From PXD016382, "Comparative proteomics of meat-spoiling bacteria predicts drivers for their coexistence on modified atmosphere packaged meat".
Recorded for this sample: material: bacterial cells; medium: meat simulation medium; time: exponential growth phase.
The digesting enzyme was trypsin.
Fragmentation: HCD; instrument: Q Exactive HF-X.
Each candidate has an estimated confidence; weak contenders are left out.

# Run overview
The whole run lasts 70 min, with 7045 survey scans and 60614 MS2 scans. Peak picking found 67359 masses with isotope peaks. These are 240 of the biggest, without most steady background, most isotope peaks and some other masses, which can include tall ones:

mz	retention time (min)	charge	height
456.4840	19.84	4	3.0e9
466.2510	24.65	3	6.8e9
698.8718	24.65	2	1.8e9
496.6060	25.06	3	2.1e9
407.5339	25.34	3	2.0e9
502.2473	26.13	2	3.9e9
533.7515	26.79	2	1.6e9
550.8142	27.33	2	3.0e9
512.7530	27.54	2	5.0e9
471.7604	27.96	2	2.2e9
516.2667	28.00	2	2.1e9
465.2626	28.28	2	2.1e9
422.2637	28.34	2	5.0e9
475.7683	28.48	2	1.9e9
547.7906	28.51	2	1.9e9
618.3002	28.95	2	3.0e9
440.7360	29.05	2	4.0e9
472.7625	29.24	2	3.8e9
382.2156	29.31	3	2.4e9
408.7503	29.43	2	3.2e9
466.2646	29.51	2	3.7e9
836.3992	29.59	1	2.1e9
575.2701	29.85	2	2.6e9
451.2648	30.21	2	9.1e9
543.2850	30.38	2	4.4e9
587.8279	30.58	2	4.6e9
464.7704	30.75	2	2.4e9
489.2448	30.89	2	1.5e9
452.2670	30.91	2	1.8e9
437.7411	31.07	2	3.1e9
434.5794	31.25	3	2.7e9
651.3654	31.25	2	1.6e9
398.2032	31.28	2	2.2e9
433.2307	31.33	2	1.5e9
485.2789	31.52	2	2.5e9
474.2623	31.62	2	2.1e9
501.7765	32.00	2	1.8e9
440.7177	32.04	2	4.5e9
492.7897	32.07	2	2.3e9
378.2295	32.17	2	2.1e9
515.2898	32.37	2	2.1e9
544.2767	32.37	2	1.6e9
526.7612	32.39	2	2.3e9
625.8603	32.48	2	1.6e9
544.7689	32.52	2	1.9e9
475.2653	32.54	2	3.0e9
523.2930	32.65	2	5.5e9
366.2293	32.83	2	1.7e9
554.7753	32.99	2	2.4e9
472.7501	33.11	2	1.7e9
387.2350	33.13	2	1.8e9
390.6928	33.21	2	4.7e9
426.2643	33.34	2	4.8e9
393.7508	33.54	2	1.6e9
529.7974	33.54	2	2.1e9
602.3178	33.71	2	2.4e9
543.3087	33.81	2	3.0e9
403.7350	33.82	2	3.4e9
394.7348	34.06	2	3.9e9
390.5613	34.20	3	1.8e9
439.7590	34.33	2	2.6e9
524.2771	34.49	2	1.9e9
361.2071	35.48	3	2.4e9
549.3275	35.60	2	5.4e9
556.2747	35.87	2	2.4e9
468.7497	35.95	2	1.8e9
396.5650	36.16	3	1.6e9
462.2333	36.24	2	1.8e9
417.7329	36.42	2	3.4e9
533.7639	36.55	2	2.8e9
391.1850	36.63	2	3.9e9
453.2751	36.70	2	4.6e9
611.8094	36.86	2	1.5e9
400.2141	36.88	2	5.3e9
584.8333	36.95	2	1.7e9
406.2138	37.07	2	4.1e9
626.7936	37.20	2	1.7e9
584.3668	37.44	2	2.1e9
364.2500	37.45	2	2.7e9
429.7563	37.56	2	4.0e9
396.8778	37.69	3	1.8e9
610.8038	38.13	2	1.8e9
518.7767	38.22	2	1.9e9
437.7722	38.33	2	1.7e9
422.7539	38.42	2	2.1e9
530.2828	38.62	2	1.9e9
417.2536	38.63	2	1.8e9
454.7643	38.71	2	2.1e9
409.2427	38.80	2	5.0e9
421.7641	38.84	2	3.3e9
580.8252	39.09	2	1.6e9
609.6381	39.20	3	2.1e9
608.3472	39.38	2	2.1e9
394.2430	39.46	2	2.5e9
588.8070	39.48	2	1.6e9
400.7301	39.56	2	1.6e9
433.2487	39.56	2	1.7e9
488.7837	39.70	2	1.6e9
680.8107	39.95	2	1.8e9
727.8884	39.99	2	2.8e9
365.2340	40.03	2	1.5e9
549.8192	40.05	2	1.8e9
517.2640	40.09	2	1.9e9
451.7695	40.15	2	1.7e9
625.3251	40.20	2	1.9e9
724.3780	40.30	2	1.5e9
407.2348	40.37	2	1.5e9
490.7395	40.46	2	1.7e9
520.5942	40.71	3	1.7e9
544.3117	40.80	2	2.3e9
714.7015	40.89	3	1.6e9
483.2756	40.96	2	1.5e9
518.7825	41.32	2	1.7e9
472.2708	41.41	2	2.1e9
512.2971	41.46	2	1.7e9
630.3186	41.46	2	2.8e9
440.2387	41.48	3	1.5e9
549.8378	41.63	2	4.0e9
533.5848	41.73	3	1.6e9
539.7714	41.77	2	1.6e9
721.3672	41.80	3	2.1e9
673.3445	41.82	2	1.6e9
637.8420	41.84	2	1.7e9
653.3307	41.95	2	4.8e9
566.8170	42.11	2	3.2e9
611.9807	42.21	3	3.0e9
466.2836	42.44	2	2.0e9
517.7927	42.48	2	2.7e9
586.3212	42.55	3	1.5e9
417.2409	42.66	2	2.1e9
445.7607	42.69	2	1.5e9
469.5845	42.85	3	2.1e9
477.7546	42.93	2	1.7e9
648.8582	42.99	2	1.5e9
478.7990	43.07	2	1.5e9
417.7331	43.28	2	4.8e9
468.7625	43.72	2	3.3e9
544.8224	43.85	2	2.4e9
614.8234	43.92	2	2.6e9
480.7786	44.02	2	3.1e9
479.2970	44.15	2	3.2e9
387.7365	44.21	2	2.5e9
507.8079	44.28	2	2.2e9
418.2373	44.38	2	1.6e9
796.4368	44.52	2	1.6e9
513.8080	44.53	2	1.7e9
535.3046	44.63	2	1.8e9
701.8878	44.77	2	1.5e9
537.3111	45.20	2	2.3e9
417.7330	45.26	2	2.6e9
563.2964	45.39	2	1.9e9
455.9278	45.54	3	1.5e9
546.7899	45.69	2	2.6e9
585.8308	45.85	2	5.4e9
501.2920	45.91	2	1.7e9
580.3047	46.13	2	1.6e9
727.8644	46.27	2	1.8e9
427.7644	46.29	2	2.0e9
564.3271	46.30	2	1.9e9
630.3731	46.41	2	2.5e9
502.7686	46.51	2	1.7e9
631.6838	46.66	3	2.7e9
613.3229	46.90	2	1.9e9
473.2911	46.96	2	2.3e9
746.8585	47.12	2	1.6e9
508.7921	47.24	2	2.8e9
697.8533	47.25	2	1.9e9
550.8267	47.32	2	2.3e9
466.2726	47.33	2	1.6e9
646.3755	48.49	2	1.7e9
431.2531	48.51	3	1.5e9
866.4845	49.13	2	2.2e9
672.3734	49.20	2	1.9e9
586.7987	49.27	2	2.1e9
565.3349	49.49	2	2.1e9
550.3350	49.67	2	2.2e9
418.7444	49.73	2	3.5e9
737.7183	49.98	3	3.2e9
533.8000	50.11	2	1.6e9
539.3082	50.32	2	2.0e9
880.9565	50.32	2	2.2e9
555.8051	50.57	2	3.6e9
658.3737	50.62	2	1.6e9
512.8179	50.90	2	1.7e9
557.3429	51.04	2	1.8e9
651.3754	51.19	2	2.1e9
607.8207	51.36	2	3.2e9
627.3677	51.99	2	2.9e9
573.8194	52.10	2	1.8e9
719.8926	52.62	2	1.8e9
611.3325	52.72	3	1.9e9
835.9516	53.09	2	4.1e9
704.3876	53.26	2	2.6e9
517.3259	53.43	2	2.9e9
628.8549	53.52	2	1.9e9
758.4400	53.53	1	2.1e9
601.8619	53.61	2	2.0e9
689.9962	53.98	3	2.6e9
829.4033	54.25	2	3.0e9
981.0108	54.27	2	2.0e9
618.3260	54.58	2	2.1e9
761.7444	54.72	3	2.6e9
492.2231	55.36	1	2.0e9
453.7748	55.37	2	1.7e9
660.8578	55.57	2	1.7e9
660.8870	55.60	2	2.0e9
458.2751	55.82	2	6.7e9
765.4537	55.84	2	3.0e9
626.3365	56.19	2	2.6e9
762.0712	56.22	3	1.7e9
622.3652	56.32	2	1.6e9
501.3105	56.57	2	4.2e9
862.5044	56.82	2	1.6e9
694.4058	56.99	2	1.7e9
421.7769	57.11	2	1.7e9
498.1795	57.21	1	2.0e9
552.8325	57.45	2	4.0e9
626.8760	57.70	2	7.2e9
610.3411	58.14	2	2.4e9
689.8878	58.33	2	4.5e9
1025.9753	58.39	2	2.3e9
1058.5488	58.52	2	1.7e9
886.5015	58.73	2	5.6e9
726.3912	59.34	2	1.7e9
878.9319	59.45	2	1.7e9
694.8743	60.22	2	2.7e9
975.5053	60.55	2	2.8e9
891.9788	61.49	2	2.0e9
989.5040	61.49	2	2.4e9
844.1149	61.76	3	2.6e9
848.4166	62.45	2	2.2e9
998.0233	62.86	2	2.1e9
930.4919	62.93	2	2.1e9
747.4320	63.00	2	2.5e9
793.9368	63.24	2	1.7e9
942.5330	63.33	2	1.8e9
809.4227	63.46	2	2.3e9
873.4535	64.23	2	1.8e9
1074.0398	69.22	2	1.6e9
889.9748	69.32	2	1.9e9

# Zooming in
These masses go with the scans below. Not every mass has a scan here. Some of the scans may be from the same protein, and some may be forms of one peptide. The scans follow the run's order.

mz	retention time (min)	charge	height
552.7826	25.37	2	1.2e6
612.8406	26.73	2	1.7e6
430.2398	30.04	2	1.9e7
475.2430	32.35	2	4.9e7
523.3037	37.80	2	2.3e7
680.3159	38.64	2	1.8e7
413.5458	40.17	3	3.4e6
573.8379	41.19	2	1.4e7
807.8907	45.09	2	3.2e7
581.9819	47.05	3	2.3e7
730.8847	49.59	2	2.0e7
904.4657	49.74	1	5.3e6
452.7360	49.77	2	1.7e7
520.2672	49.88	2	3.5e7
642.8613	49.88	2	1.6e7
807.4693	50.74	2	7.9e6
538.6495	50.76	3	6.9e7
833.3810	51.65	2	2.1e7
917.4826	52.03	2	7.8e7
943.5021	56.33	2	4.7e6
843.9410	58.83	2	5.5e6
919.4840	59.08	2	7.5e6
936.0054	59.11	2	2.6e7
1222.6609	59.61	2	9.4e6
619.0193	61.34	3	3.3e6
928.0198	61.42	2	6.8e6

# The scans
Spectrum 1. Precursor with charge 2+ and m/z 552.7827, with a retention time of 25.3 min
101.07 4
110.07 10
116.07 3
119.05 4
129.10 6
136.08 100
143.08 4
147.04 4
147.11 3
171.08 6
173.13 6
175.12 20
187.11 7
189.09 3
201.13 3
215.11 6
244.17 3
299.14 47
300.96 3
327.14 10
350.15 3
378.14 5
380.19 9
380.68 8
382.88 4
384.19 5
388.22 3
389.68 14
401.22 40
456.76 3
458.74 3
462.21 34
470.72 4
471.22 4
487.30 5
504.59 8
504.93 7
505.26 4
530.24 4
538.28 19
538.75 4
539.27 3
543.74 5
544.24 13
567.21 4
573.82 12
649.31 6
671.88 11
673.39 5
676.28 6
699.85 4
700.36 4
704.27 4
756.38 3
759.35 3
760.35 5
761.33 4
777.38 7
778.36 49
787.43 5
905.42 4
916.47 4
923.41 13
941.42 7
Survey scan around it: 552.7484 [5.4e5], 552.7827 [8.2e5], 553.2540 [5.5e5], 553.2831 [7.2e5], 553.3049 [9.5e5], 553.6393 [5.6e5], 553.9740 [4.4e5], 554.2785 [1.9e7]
Assignment: STENWSRPK
ID confidence: 0.80
Alternatives: none of these, 0.20
Protein: Isoprenyl transferase (C122C_1808, A0ABM9V062), if the peptide is right
Peak identities: [(147.11, "y1+"), (244.17, "y2+"), (487.30, "y4+"), (673.39, "y5+"), (787.43, "y6+"), (916.47, "y7+"), (458.74, "y7++"), (189.09, "b2+"), (129.10, "y1-H2O+"), (171.08, "b2-H2O+"), (941.42, "b8-NH3+"), (470.72, "b8-H2O++"), (471.22, "b8-NH3++")]

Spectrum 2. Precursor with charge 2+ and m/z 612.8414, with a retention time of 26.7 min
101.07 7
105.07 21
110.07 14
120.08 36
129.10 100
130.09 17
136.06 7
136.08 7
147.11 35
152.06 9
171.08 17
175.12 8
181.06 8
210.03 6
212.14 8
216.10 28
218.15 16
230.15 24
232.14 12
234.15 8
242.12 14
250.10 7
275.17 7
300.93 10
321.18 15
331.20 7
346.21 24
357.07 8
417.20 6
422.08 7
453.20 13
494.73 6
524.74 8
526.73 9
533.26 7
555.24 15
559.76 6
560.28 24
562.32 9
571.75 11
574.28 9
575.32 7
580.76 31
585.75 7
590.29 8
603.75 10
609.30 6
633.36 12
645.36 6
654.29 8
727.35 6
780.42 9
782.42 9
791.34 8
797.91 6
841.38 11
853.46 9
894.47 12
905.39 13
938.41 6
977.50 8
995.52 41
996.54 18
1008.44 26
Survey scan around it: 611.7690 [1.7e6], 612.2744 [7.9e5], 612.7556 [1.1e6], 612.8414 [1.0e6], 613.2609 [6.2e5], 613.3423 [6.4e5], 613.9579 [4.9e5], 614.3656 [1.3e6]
Assignment: TKTNFSTVQAK
ID confidence: 0.99
Protein: Isoprenyl transferase (C122C_1808, A0ABM9V062)
Peak identities: [(147.11, "y1+"), (218.15, "y2+"), (346.21, "y3+"), (633.36, "y6+"), (780.42, "y7+"), (894.47, "y8+"), (995.52, "y9+"), (562.32, "y10++"), (230.15, "b2+"), (331.20, "b3+"), (129.10, "y1-H2O+"), (130.09, "y1-NH3+"), (977.50, "y9-H2O+"), (212.14, "b2-H2O+"), (101.07, "imm. Q"), (120.08, "imm. F")]

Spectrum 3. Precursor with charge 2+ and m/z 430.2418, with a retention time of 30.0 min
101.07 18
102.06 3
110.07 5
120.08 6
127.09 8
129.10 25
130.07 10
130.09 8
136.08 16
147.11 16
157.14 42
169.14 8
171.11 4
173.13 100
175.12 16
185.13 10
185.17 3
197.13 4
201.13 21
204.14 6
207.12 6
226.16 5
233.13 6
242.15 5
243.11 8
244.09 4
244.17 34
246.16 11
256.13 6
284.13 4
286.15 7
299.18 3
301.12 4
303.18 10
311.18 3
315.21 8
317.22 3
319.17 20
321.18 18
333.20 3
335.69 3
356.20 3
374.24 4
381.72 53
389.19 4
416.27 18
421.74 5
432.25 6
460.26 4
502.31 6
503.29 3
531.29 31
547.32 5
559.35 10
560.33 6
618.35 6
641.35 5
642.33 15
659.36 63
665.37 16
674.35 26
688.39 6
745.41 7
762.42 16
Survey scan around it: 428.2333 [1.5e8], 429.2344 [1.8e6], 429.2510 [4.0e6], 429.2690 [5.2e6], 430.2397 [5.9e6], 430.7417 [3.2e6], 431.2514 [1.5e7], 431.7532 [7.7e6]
Assignment: NAINQTAK
ID confidence: 0.30
Alternatives: VTQEVQR, 0.25; none of these, 0.45
Different peptides fit this precursor.
Protein: Isoprenyl transferase (C122C_1808, A0ABM9V062), if the peptide is right
Peak identities, assuming the first: [(147.11, "y1+"), (745.41, "y7+"), (299.18, "b3+"), (642.33, "b6+"), (130.09, "y1-NH3+"), (201.13, "y2-NH3+")]

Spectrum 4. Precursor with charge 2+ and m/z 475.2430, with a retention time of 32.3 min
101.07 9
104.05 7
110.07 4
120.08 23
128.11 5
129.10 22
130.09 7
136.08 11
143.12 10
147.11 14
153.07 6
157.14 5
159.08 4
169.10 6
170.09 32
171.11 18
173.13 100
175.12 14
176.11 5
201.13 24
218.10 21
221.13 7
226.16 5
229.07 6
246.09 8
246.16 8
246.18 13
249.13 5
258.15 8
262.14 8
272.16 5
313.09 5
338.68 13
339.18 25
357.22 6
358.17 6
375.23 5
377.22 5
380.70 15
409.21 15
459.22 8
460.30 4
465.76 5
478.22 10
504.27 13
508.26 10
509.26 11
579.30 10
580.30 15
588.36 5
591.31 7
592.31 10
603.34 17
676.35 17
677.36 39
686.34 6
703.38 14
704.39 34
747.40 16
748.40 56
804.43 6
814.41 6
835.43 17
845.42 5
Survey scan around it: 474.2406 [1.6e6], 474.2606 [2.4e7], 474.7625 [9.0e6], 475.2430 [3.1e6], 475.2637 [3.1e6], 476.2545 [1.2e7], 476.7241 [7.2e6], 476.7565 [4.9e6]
Assignment: NMTVEEVK
ID confidence: 0.99
Protein: GMP synthase [glutamine-hydrolyzing] (guaA, A0ABP2B312)
Peak identities: [(147.11, "y1+"), (246.18, "y2+"), (504.27, "y4+"), (603.34, "y5+"), (704.39, "y6+"), (835.43, "y7+"), (246.09, "b2+"), (129.10, "y1-H2O+"), (130.09, "y1-NH3+"), (357.22, "y3-H2O+"), (409.21, "y7-H2O++"), (229.07, "b2-NH3+"), (218.10, "a2+"), (358.17, "internal VEE"), (459.22, "internal TVEE"), (104.05, "imm. M")]
Probably co-isolated: TVGVISEDK, charge 2, m/z 474.27; its peaks: b2+ 201.13, b3+ 258.15, y2+ 262.14, y4+ 478.22, y5+ 591.31, y7+ 747.40

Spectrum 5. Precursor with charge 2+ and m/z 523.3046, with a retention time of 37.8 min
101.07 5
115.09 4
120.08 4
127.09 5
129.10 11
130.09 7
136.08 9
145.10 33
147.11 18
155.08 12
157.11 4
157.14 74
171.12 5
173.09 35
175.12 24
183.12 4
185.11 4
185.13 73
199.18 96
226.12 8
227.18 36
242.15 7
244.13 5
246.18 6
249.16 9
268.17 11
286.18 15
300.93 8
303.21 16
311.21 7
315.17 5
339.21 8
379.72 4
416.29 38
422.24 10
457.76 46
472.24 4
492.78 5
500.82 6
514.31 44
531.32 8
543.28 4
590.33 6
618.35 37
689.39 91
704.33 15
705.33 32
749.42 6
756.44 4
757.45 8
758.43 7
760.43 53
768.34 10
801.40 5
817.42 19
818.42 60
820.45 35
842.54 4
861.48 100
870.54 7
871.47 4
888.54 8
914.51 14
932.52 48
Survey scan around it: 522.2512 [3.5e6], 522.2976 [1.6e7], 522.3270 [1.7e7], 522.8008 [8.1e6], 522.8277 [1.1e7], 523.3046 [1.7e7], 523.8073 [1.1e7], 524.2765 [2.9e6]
Assignment: IATAASDLGVK
ID confidence: 0.99
Protein: Isoprenyl transferase (C122C_1808, A0ABM9V062)
Peak identities: [(147.11, "y1+"), (246.18, "y2+"), (303.21, "y3+"), (416.29, "y4+"), (531.32, "y5+"), (618.35, "y6+"), (689.39, "y7+"), (760.43, "y8+"), (861.48, "y9+"), (932.52, "y10+"), (185.13, "b2+"), (286.18, "b3+"), (129.10, "y1-H2O+"), (130.09, "y1-NH3+"), (422.24, "y9-H2O++"), (914.51, "y10-H2O+"), (457.76, "y10-H2O++"), (268.17, "b3-H2O+"), (339.21, "b4-H2O+"), (157.14, "a2+"), (145.10, "internal AT-CO"), (155.08, "internal AT-H2O"), (171.12, "internal LG"), (173.09, "internal AT"), (226.12, "internal ATA-H2O"), (244.13, "internal ATA"), (315.17, "internal ATAA")]

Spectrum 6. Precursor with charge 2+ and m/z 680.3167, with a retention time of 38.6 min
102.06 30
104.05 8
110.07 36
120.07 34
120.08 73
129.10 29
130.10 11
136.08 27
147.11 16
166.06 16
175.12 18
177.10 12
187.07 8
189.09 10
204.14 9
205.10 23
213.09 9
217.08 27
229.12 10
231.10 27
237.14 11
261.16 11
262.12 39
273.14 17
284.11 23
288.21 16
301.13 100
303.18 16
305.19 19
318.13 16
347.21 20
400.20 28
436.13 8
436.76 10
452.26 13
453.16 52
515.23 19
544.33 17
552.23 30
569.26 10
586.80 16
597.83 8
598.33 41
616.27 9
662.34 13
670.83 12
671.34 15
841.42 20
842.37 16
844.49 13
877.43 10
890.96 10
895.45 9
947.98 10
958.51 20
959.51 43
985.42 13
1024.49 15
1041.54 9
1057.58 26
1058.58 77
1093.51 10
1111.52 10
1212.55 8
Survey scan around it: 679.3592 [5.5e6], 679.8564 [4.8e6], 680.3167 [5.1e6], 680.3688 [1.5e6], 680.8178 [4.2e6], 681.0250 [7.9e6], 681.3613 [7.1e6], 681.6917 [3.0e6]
Assignment: FGGLNDKYESET
ID confidence: 0.99
Protein: Isoprenyl transferase (C122C_1808, A0ABM9V062)
Peak identities: [(120.07, "y1+"), (985.42, "y8+"), (1212.55, "y11+"), (205.10, "b2+"), (262.12, "b3+"), (895.45, "b8+"), (1024.49, "b9+"), (1111.52, "b10+"), (102.06, "y1-H2O+"), (231.10, "y2-H2O+"), (318.13, "y3-H2O+"), (877.43, "b8-H2O+"), (1093.51, "b10-H2O+"), (177.10, "a2+"), (120.08, "imm. F"), (136.08, "imm. Y")]

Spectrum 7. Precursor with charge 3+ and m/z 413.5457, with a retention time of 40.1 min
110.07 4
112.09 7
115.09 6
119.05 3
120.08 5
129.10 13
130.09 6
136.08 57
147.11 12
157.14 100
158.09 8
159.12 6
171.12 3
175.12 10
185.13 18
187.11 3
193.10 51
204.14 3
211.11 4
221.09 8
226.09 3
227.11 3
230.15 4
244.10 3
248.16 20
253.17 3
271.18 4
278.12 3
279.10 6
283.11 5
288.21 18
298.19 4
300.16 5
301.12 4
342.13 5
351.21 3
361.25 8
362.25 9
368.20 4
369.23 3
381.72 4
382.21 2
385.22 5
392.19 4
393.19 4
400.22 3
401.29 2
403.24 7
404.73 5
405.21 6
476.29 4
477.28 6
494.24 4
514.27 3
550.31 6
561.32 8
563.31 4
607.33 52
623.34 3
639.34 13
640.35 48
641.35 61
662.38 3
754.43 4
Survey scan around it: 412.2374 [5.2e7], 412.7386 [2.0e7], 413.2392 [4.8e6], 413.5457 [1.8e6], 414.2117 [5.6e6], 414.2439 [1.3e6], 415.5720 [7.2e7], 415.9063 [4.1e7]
Assignment: YEFHVSVETK
ID confidence: 0.90
Protein: Uncharacterized protein (KIJ12_01760, A0A9Q3XUT6)
Peak identities: [(147.11, "y1+"), (248.16, "y2+"), (563.31, "y5+"), (662.38, "y6+"), (400.22, "y7++"), (129.10, "y1-H2O+"), (130.09, "y1-NH3+"), (230.15, "y2-H2O+"), (110.07, "imm. H"), (120.08, "imm. F"), (136.08, "imm. Y")]

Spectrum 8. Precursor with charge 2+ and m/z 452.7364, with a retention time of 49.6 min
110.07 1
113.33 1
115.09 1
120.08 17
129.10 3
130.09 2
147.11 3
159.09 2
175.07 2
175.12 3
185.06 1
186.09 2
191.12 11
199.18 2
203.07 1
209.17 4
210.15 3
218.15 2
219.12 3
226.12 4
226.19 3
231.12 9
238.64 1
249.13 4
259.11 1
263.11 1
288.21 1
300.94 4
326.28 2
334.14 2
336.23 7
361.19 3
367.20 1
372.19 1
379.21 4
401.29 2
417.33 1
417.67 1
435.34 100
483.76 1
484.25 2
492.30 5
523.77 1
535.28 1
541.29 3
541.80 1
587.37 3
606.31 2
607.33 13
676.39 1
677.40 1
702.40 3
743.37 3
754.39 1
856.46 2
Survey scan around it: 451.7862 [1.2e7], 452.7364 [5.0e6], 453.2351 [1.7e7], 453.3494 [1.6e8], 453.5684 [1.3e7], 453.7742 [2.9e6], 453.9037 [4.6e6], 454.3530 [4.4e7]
Assignment: DSDWILR
ID confidence: 0.90
Protein: GMP synthase [glutamine-hydrolyzing] (guaA, A0ABP2B312)
Peak identities: [(175.12, "y1+"), (288.21, "y2+"), (401.29, "y3+"), (587.37, "y4+"), (702.40, "y5+"), (203.07, "b2+"), (185.06, "b2-H2O+"), (175.07, "a2+"), (159.09, "imm. W")]

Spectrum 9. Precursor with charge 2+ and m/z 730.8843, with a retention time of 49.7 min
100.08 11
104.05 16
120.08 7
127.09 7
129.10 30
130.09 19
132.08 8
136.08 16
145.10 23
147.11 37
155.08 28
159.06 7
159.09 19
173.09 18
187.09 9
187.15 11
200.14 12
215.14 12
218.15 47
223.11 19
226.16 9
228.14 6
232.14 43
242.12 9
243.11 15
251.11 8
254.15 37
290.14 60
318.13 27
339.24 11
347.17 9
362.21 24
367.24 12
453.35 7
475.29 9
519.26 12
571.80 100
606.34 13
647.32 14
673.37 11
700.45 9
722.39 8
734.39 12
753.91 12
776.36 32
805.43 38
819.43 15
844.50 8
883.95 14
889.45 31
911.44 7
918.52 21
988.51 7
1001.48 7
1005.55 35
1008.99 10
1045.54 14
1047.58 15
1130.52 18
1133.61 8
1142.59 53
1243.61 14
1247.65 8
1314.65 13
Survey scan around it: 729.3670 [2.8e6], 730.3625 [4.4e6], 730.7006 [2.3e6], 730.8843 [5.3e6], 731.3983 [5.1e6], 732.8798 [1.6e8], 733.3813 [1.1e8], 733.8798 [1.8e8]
Assignment: DSDWILRDEIAK
ID confidence: 0.99
Protein: GMP synthase [glutamine-hydrolyzing] (guaA, A0ABP2B312)
Peak identities: [(147.11, "y1+"), (218.15, "y2+"), (844.50, "y7+"), (673.37, "y11++"), (1001.48, "b8+"), (1130.52, "b9+"), (1243.61, "b10+"), (1314.65, "b11+"), (129.10, "y1-H2O+"), (130.09, "y1-NH3+"), (200.14, "y2-H2O+"), (159.09, "imm. W")]
Probably co-isolated: LTNQSLAQMIGGTK, charge 2, m/z 731.40; its peaks: b2+ 215.14, y4+ 362.21, y5+ 475.29, y6+ 606.34, y7+ 734.39, y8+ 805.43, y9+ 918.52, y10+ 1005.55, y11+ 1133.61, y12+ 1247.65

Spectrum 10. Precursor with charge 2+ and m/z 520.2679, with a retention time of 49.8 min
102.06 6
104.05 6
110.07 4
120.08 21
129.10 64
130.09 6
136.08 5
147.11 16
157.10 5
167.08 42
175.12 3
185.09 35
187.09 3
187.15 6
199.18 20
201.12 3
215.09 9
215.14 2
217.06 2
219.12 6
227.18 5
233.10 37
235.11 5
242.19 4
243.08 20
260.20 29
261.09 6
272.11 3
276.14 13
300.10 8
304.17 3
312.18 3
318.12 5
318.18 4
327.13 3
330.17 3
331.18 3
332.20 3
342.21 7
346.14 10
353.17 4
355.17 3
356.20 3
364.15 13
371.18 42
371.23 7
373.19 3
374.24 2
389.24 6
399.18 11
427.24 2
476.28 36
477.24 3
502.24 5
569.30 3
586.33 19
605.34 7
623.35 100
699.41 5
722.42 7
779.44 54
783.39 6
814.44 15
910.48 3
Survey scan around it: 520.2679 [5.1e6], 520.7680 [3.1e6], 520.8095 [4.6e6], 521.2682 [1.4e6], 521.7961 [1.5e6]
Assignment: EMGVFSELK
ID confidence: 0.99
Protein: GMP synthase [glutamine-hydrolyzing] (guaA, A0ABP2B312)
Peak identities: [(147.11, "y1+"), (260.20, "y2+"), (389.24, "y3+"), (476.28, "y4+"), (623.35, "y5+"), (312.18, "y5++"), (722.42, "y6+"), (779.44, "y7+"), (910.48, "y8+"), (261.09, "b2+"), (318.12, "b3+"), (129.10, "y1-H2O+"), (130.09, "y1-NH3+"), (242.19, "y2-H2O+"), (371.23, "y3-H2O+"), (605.34, "y5-H2O+"), (243.08, "b2-H2O+"), (300.10, "b3-H2O+"), (399.18, "b4-H2O+"), (102.06, "a1+"), (233.10, "a2+"), (157.10, "internal GV"), (235.11, "internal FS"), (304.17, "internal GVF"), (330.17, "internal SEL"), (346.14, "internal FSE-H2O"), (364.15, "internal FSE"), (104.05, "imm. M"), (120.08, "imm. F")]

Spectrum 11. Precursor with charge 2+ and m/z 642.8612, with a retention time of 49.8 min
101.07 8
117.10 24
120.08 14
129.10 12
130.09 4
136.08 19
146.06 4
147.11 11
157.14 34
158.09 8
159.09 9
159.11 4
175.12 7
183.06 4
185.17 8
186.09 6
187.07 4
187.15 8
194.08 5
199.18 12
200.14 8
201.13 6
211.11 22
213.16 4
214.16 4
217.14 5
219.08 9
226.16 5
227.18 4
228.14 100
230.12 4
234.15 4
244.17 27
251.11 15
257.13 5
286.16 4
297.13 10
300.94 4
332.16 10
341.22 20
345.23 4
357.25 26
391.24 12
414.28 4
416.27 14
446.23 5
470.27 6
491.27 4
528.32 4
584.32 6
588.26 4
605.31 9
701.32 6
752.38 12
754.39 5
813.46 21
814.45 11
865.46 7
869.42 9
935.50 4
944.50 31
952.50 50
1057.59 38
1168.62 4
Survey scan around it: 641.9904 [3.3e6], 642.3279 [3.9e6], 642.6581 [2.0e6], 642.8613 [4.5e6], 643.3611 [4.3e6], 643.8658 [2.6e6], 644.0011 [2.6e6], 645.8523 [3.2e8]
Assignment: VQIMGDINGLPK
ID confidence: 0.99
Protein: Isoprenyl transferase (C122C_1808, A0ABM9V062)
Peak identities: [(147.11, "y1+"), (244.17, "y2+"), (357.25, "y3+"), (414.28, "y4+"), (528.32, "y5+"), (813.46, "y8+"), (944.50, "y9+"), (1057.59, "y10+"), (228.14, "b2+"), (341.22, "b3+"), (129.10, "y1-H2O+"), (130.09, "y1-NH3+"), (226.16, "y2-H2O+"), (1168.62, "y11-NH3+"), (584.32, "y11-H2O++"), (211.11, "b2-NH3+"), (200.14, "a2+"), (101.07, "imm. Q")]

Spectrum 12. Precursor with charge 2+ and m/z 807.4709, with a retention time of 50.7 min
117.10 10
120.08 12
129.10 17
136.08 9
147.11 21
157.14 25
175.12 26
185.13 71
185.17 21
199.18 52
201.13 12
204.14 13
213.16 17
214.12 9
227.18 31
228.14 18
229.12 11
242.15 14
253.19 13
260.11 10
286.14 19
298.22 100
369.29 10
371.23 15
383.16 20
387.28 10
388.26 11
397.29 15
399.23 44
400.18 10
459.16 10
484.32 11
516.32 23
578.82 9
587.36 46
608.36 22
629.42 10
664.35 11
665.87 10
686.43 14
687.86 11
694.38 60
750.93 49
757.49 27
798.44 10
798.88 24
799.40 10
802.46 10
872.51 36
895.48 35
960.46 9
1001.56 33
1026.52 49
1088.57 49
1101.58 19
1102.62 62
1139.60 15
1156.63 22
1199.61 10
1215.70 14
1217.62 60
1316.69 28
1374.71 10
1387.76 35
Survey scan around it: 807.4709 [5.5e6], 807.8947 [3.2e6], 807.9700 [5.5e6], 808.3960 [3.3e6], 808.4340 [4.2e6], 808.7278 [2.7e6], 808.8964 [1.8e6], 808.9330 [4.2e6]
Assignment: ILGDITEDKLEIVR
ID confidence: 0.99
Protein: GMP synthase [glutamine-hydrolyzing] (guaA, A0ABP2B312)
Peak identities: [(175.12, "y1+"), (387.28, "y3+"), (516.32, "y4+"), (1102.62, "y9+"), (1215.70, "y10+"), (608.36, "y10++"), (665.87, "y11++"), (1387.76, "y12+"), (694.38, "y12++"), (750.93, "y13++"), (227.18, "b2+"), (399.23, "b4+"), (199.18, "a2+"), (371.23, "a4+"), (286.14, "internal LGD")]
Probably co-isolated: ALLVESEDAVAQQIK, charge 2, m/z 807.45; its peaks: y1+ 147.11, b2+ 185.13, b3+ 298.22, y3+ 388.26, b4+ 397.29, y5+ 587.36, y6+ 686.43, y10+ 1088.57, y11+ 1217.62, y12+ 1316.69

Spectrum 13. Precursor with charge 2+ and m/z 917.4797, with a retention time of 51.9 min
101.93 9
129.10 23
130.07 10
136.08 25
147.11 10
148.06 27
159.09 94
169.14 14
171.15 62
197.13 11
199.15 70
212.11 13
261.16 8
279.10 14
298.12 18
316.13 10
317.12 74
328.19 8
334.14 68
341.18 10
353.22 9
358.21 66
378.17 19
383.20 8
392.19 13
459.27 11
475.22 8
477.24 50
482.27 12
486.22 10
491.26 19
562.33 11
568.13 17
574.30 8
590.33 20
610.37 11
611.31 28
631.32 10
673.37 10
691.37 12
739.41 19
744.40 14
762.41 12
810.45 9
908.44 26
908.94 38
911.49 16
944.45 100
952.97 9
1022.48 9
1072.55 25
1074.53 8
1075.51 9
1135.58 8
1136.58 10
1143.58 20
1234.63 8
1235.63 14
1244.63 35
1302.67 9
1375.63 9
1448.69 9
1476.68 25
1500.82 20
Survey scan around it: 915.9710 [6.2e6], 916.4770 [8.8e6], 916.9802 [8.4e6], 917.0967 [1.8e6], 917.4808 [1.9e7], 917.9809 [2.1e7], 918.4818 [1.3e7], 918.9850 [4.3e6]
Assignment: VVYDITAKPPSTVEWE
ID confidence: 0.99
Protein: GMP synthase [glutamine-hydrolyzing] (guaA, A0ABP2B312)
Peak identities: [(148.06, "y1+"), (334.14, "y2+"), (944.45, "y8+"), (1072.55, "y9+"), (1143.58, "y10+"), (1244.63, "y11+"), (199.15, "b2+"), (477.24, "b4+"), (590.33, "b5+"), (691.37, "b6+"), (762.41, "b7+"), (1500.82, "b14+"), (316.13, "y2-H2O+"), (673.37, "b6-H2O+"), (744.40, "b7-H2O+"), (171.15, "a2+"), (562.33, "a5+"), (279.10, "internal YD"), (378.17, "internal VYD"), (383.20, "internal PPST"), (392.19, "internal YDI"), (482.27, "internal PPSTV"), (491.26, "internal VYDI"), (611.31, "internal PPSTVE"), (136.08, "imm. Y"), (159.09, "imm. W")]

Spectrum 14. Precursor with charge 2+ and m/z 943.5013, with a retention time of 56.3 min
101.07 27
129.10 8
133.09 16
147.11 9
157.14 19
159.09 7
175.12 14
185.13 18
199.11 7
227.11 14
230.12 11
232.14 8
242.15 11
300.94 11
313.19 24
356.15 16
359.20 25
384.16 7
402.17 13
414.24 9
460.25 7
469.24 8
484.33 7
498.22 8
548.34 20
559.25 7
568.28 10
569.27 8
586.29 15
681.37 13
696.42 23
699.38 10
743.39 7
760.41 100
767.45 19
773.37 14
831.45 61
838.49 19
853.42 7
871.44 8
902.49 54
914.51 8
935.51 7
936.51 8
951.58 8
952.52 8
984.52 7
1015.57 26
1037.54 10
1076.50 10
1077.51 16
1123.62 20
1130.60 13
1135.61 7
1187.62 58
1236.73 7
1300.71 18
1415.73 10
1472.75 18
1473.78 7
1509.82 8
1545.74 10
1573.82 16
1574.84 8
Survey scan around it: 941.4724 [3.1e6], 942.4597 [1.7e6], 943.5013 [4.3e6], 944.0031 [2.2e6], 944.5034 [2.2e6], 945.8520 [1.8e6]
Assignment: ALQTGDLGDLAAPDLM(+15.99)IR
ID confidence: 0.99
Protein: Isoprenyl transferase (C122C_1808, A0ABM9V062)
Peak identities: [(175.12, "y1+"), (548.34, "y4+"), (760.41, "y6+"), (831.45, "y7+"), (902.49, "y8+"), (1015.57, "y9+"), (1130.60, "y10+"), (1187.62, "y11+"), (1300.71, "y12+"), (1415.73, "y13+"), (1472.75, "y14+"), (1573.82, "y15+"), (185.13, "b2+"), (313.19, "b3+"), (414.24, "b4+"), (586.29, "b6+"), (699.38, "b7+"), (984.52, "b10+"), (696.42, "y6-CH4SO+"), (743.39, "y6-NH3+"), (767.45, "y7-CH4SO+"), (838.49, "y8-CH4SO+"), (1123.62, "y11-CH4SO+"), (568.28, "b6-H2O+"), (569.27, "b6-NH3+"), (681.37, "b7-H2O+"), (853.42, "b9-H2O+"), (1037.54, "b11-H2O+"), (157.14, "a2+"), (230.12, "internal QT"), (242.15, "internal LQ"), (402.17, "internal QTGD"), (101.07, "imm. Q")]

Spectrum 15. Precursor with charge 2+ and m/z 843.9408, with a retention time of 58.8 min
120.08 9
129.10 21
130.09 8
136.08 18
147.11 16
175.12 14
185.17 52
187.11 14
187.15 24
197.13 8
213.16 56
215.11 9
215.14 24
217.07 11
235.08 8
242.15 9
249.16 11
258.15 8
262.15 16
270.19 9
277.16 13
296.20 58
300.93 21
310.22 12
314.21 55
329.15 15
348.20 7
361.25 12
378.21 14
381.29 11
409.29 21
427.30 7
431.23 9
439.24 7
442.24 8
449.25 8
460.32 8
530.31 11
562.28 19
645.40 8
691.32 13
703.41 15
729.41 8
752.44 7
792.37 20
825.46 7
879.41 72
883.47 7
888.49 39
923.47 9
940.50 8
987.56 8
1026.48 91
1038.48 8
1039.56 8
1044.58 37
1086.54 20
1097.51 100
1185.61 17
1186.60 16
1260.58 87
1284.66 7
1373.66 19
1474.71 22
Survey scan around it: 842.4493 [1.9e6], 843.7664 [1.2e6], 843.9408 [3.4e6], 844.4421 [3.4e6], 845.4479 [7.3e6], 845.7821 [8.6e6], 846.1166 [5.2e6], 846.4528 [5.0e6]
Assignment: VLTLYAFSTENWSR
ID confidence: 0.99
Protein: Isoprenyl transferase (C122C_1808, A0ABM9V062)
Peak identities: [(175.12, "y1+"), (262.15, "y2+"), (562.28, "y4+"), (691.32, "y5+"), (792.37, "y6+"), (879.41, "y7+"), (1026.48, "y8+"), (1097.51, "y9+"), (1260.58, "y10+"), (1373.66, "y11+"), (1474.71, "y12+"), (213.16, "b2+"), (314.21, "b3+"), (427.30, "b4+"), (296.20, "b3-H2O+"), (409.29, "b4-H2O+"), (185.17, "a2+"), (187.15, "internal LT-CO"), (197.13, "internal LT-H2O"), (215.14, "internal LT"), (249.16, "internal LY-CO"), (277.16, "internal LY"), (348.20, "internal LYA"), (378.21, "internal TLY"), (449.25, "internal TLYA"), (120.08, "imm. F"), (136.08, "imm. Y")]

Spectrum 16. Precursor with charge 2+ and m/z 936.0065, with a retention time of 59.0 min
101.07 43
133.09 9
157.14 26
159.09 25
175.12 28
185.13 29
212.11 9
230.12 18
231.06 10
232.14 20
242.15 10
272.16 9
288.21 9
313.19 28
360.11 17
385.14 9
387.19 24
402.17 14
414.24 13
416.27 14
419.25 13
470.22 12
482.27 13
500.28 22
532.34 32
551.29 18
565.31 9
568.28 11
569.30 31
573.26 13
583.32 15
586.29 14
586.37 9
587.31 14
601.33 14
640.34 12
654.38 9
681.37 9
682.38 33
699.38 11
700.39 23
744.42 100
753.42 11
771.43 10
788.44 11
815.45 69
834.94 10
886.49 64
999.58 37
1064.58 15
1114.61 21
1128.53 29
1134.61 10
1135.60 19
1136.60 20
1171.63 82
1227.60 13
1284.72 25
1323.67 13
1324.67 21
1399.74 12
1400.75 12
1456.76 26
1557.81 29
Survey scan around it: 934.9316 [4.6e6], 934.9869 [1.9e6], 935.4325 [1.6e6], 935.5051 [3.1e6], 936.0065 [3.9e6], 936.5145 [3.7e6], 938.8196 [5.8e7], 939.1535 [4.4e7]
Assignment: ALQTGDLGDLAAPDLMIR selected as M+1
ID confidence: 0.99
Protein: Isoprenyl transferase (C122C_1808, A0ABM9V062)
Peak identities: [(175.12, "y1+"), (288.21, "y2+"), (419.25, "y3+"), (532.34, "y4+"), (744.42, "y6+"), (815.45, "y7+"), (886.49, "y8+"), (999.58, "y9+"), (1114.61, "y10+"), (1171.63, "y11+"), (1284.72, "y12+"), (1399.74, "y13+"), (1456.76, "y14+"), (1557.81, "y15+"), (185.13, "b2+"), (313.19, "b3+"), (414.24, "b4+"), (586.29, "b6+"), (699.38, "b7+"), (568.28, "b6-H2O+"), (681.37, "b7-H2O+"), (157.14, "a2+"), (212.11, "internal QT-H2O"), (230.12, "internal QT"), (242.15, "internal LQ"), (387.19, "internal TGDL"), (402.17, "internal QTGD"), (101.07, "imm. Q"), (1400.75, "y13+ isotope")]

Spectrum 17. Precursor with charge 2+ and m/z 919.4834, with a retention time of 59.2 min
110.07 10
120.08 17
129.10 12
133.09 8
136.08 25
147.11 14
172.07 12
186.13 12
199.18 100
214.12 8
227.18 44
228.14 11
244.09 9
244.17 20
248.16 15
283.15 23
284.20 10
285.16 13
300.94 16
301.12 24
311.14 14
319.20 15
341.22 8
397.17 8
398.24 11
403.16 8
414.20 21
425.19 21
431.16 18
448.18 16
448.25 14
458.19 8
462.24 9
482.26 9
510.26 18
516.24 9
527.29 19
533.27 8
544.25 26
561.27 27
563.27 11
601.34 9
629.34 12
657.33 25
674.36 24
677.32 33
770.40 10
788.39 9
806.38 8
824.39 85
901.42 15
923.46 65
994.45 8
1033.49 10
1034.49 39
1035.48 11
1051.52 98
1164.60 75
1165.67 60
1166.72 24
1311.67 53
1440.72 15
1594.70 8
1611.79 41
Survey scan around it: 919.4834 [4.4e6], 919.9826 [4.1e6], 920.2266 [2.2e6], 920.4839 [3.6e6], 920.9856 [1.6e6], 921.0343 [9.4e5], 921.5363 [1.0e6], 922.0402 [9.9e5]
Assignment: IIGNEFIQVFNDEATK
ID confidence: 0.99
Protein: GMP synthase [glutamine-hydrolyzing] (guaA, A0ABP2B312)
Peak identities: [(147.11, "y1+"), (248.16, "y2+"), (319.20, "y3+"), (448.25, "y4+"), (563.27, "y5+"), (677.32, "y6+"), (824.39, "y7+"), (923.46, "y8+"), (462.24, "y8++"), (1051.52, "y9+"), (1164.60, "y10+"), (1311.67, "y11+"), (1440.72, "y12+"), (1611.79, "y14+"), (227.18, "b2+"), (284.20, "b3+"), (398.24, "b4+"), (527.29, "b5+"), (674.36, "b6+"), (129.10, "y1-H2O+"), (806.38, "y7-H2O+"), (1034.49, "y9-NH3+"), (510.26, "b5-NH3+"), (657.33, "b6-NH3+"), (199.18, "a2+"), (172.07, "internal GN"), (228.14, "internal QV"), (244.09, "internal NE"), (285.16, "internal IGN"), (301.12, "internal GNE"), (414.20, "internal IGNE"), (120.08, "imm. F")]

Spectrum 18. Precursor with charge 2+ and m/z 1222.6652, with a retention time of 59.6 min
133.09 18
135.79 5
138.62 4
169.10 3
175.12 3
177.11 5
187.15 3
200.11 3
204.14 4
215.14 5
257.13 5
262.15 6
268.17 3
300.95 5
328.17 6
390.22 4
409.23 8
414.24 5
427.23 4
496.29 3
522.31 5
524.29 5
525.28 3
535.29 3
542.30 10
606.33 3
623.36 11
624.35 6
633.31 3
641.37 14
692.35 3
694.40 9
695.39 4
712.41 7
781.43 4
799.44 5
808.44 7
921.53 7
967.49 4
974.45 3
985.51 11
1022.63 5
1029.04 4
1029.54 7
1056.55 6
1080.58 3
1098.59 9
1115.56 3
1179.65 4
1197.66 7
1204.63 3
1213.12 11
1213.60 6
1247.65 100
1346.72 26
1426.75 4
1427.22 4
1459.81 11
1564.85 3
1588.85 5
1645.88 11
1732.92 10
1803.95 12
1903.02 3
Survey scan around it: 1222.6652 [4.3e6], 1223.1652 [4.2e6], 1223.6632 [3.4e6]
Assignment: TLAQQVASGEIVPNDINATLFSR
ID confidence: 0.99
Protein: Isoprenyl transferase (C122C_1808, A0ABM9V062)
Peak identities: [(175.12, "y1+"), (262.15, "y2+"), (409.23, "y3+"), (522.31, "y4+"), (623.36, "y5+"), (694.40, "y6+"), (808.44, "y7+"), (921.53, "y8+"), (1247.65, "y11+"), (1346.72, "y12+"), (1459.81, "y13+"), (1588.85, "y14+"), (1645.88, "y15+"), (1732.92, "y16+"), (1803.95, "y17+"), (1903.02, "y18+"), (215.14, "b2+"), (414.24, "b4+"), (542.30, "b5+"), (641.37, "b6+"), (712.41, "b7+"), (799.44, "b8+"), (985.51, "b10+"), (1098.59, "b11+"), (1197.66, "b12+"), (606.33, "y5-NH3+"), (268.17, "b3-H2O+"), (524.29, "b5-H2O+"), (525.28, "b5-NH3+"), (624.35, "b6-NH3+"), (695.39, "b7-NH3+"), (781.43, "b8-H2O+"), (967.49, "b10-H2O+"), (1080.58, "b11-H2O+"), (1179.65, "b12-H2O+"), (187.15, "a2+"), (200.11, "internal AQ"), (257.13, "internal QQ"), (328.17, "internal AQQ"), (427.23, "internal AQQV")]

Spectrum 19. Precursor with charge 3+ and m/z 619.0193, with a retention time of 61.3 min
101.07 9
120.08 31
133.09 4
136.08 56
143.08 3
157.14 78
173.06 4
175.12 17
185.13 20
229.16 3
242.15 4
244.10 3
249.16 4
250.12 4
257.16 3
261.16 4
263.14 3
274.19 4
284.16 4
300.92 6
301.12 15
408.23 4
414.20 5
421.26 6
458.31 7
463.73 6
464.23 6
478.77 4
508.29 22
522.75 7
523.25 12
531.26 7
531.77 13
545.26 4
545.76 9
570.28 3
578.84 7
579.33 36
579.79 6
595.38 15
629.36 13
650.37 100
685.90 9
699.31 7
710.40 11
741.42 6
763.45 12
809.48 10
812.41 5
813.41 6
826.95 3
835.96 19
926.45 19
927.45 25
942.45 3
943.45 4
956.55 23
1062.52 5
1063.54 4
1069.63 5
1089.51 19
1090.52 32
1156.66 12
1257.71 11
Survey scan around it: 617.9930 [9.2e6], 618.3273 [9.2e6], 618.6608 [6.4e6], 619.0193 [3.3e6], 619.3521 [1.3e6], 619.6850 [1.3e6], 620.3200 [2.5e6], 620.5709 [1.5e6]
Assignment: AIGDQLTSIFVDHGLLR
ID confidence: 0.90
Protein: GMP synthase [glutamine-hydrolyzing] (guaA, A0ABP2B312)
Peak identities: [(175.12, "y1+"), (458.31, "y4+"), (595.38, "y5+"), (710.40, "y6+"), (809.48, "y7+"), (956.55, "y8+"), (478.77, "y8++"), (1069.63, "y9+"), (1156.66, "y10+"), (578.84, "y10++"), (1257.71, "y11+"), (629.36, "y11++"), (685.90, "y12++"), (835.96, "y15++"), (185.13, "b2+"), (242.15, "b3+"), (741.42, "y13-NH3++"), (826.95, "y15-H2O++"), (157.14, "a2+"), (301.12, "internal GDQ"), (414.20, "internal IGDQ"), (101.07, "imm. Q"), (120.08, "imm. F")]
Probably co-isolated: FGLDHEINYIAASFVR, charge 3, m/z 617.99; its peaks: y2+ 274.19, y3+ 421.26, y4+ 508.29, y5+ 579.33, y6+ 650.37, b6+ 699.31, y7+ 763.45, b7+ 812.41, b8+ 926.45, b9+ 1089.51

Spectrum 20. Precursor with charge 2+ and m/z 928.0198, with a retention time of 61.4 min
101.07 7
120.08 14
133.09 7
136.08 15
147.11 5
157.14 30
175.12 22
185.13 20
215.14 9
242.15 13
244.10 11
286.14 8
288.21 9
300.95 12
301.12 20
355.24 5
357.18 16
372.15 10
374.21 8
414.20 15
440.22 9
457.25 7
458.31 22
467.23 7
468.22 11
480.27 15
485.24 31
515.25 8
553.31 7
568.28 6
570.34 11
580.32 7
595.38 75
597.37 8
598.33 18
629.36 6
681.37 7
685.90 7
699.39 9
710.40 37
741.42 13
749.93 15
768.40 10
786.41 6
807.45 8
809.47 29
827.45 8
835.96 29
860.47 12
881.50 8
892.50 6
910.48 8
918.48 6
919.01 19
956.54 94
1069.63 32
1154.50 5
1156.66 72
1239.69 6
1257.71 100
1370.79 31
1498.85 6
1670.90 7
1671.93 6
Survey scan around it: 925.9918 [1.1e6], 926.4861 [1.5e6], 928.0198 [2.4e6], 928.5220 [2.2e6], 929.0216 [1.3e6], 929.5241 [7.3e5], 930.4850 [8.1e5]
The same neutral mass as scan 19, in a different charge state and at about the same time. The peaks in common include that scan's y7+, y8+, y9+, y10+, y11+, y11++, y12++ and y15++.
Assignment: AIGDQLTSIFVDHGLLR
ID confidence: 0.99
Protein: GMP synthase [glutamine-hydrolyzing] (guaA, A0ABP2B312)
Peak identities: [(175.12, "y1+"), (288.21, "y2+"), (458.31, "y4+"), (595.38, "y5+"), (710.40, "y6+"), (809.47, "y7+"), (956.54, "y8+"), (1069.63, "y9+"), (1156.66, "y10+"), (1257.71, "y11+"), (629.36, "y11++"), (1370.79, "y12+"), (685.90, "y12++"), (1498.85, "y13+"), (749.93, "y13++"), (807.45, "y14++"), (1670.90, "y15+"), (835.96, "y15++"), (892.50, "y16++"), (185.13, "b2+"), (242.15, "b3+"), (357.18, "b4+"), (485.24, "b5+"), (598.33, "b6+"), (786.41, "b8+"), (1239.69, "y11-H2O+"), (741.42, "y13-NH3++"), (827.45, "y15-NH3++"), (467.23, "b5-H2O+"), (468.22, "b5-NH3+"), (580.32, "b6-H2O+"), (681.37, "b7-H2O+"), (768.40, "b8-H2O+"), (157.14, "a2+"), (457.25, "a5+"), (919.01, "p-H2O++"), (215.14, "internal LT"), (244.10, "internal DQ"), (286.14, "internal IGD"), (301.12, "internal GDQ"), (414.20, "internal IGDQ"), (101.07, "imm. Q"), (120.08, "imm. F")]

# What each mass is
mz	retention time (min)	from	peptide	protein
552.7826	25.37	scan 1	STENWSRPK (uncertain)	Isoprenyl transferase (A0ABM9V062), if the peptide is right
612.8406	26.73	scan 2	TKTNFSTVQAK	Isoprenyl transferase (A0ABM9V062)
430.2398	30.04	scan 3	NAINQTAK (only a guess)	Isoprenyl transferase (A0ABM9V062), if the peptide is right
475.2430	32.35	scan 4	NMTVEEVK	guaA
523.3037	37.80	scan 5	IATAASDLGVK	Isoprenyl transferase (A0ABM9V062)
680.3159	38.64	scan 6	FGGLNDKYESET	Isoprenyl transferase (A0ABM9V062)
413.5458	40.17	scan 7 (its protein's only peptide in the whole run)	YEFHVSVETK	Uncharacterized protein (A0A9Q3XUT6) (rests on one peptide)
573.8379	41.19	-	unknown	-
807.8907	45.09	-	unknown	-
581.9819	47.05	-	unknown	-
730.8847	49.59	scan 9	DSDWILRDEIAK	guaA
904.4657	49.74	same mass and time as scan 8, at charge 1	DSDWILR	guaA
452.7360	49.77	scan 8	DSDWILR	guaA
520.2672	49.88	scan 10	EMGVFSELK	guaA
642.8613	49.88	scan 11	VQIMGDINGLPK	Isoprenyl transferase (A0ABM9V062)
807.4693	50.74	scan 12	ILGDITEDKLEIVR	guaA
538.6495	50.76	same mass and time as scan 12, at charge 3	ILGDITEDKLEIVR	guaA
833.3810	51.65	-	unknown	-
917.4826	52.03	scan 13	VVYDITAKPPSTVEWE	guaA
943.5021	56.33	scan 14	ALQTGDLGDLAAPDLM(+15.99)IR	Isoprenyl transferase (A0ABM9V062)
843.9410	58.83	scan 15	VLTLYAFSTENWSR	Isoprenyl transferase (A0ABM9V062)
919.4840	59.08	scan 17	IIGNEFIQVFNDEATK	guaA
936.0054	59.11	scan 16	ALQTGDLGDLAAPDLMIR selected as M+1	Isoprenyl transferase (A0ABM9V062)
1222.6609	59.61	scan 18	TLAQQVASGEIVPNDINATLFSR	Isoprenyl transferase (A0ABM9V062)
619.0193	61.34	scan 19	AIGDQLTSIFVDHGLLR	guaA
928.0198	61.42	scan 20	AIGDQLTSIFVDHGLLR	guaA

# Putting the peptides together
- Scans 2, 5, 6, 11, 14, 15, 16 and 18: 7 peptides of Isoprenyl transferase (C122C_1808, A0ABM9V062). These scans cover residues 6-16, 55-79, 109-120, 159-199 and 248-259 of its 259 residues. Scans 1 and 3 may belong here too.
- Scans 4, 8, 9, 10, 12, 13, 17, 19 and 20: 8 peptides of GMP synthase [glutamine-hydrolyzing] (guaA, A0ABP2B312). These scans cover residues 29-37, 40-47, 244-260, 304-319, 403-428 and 501-516 of its 516 residues.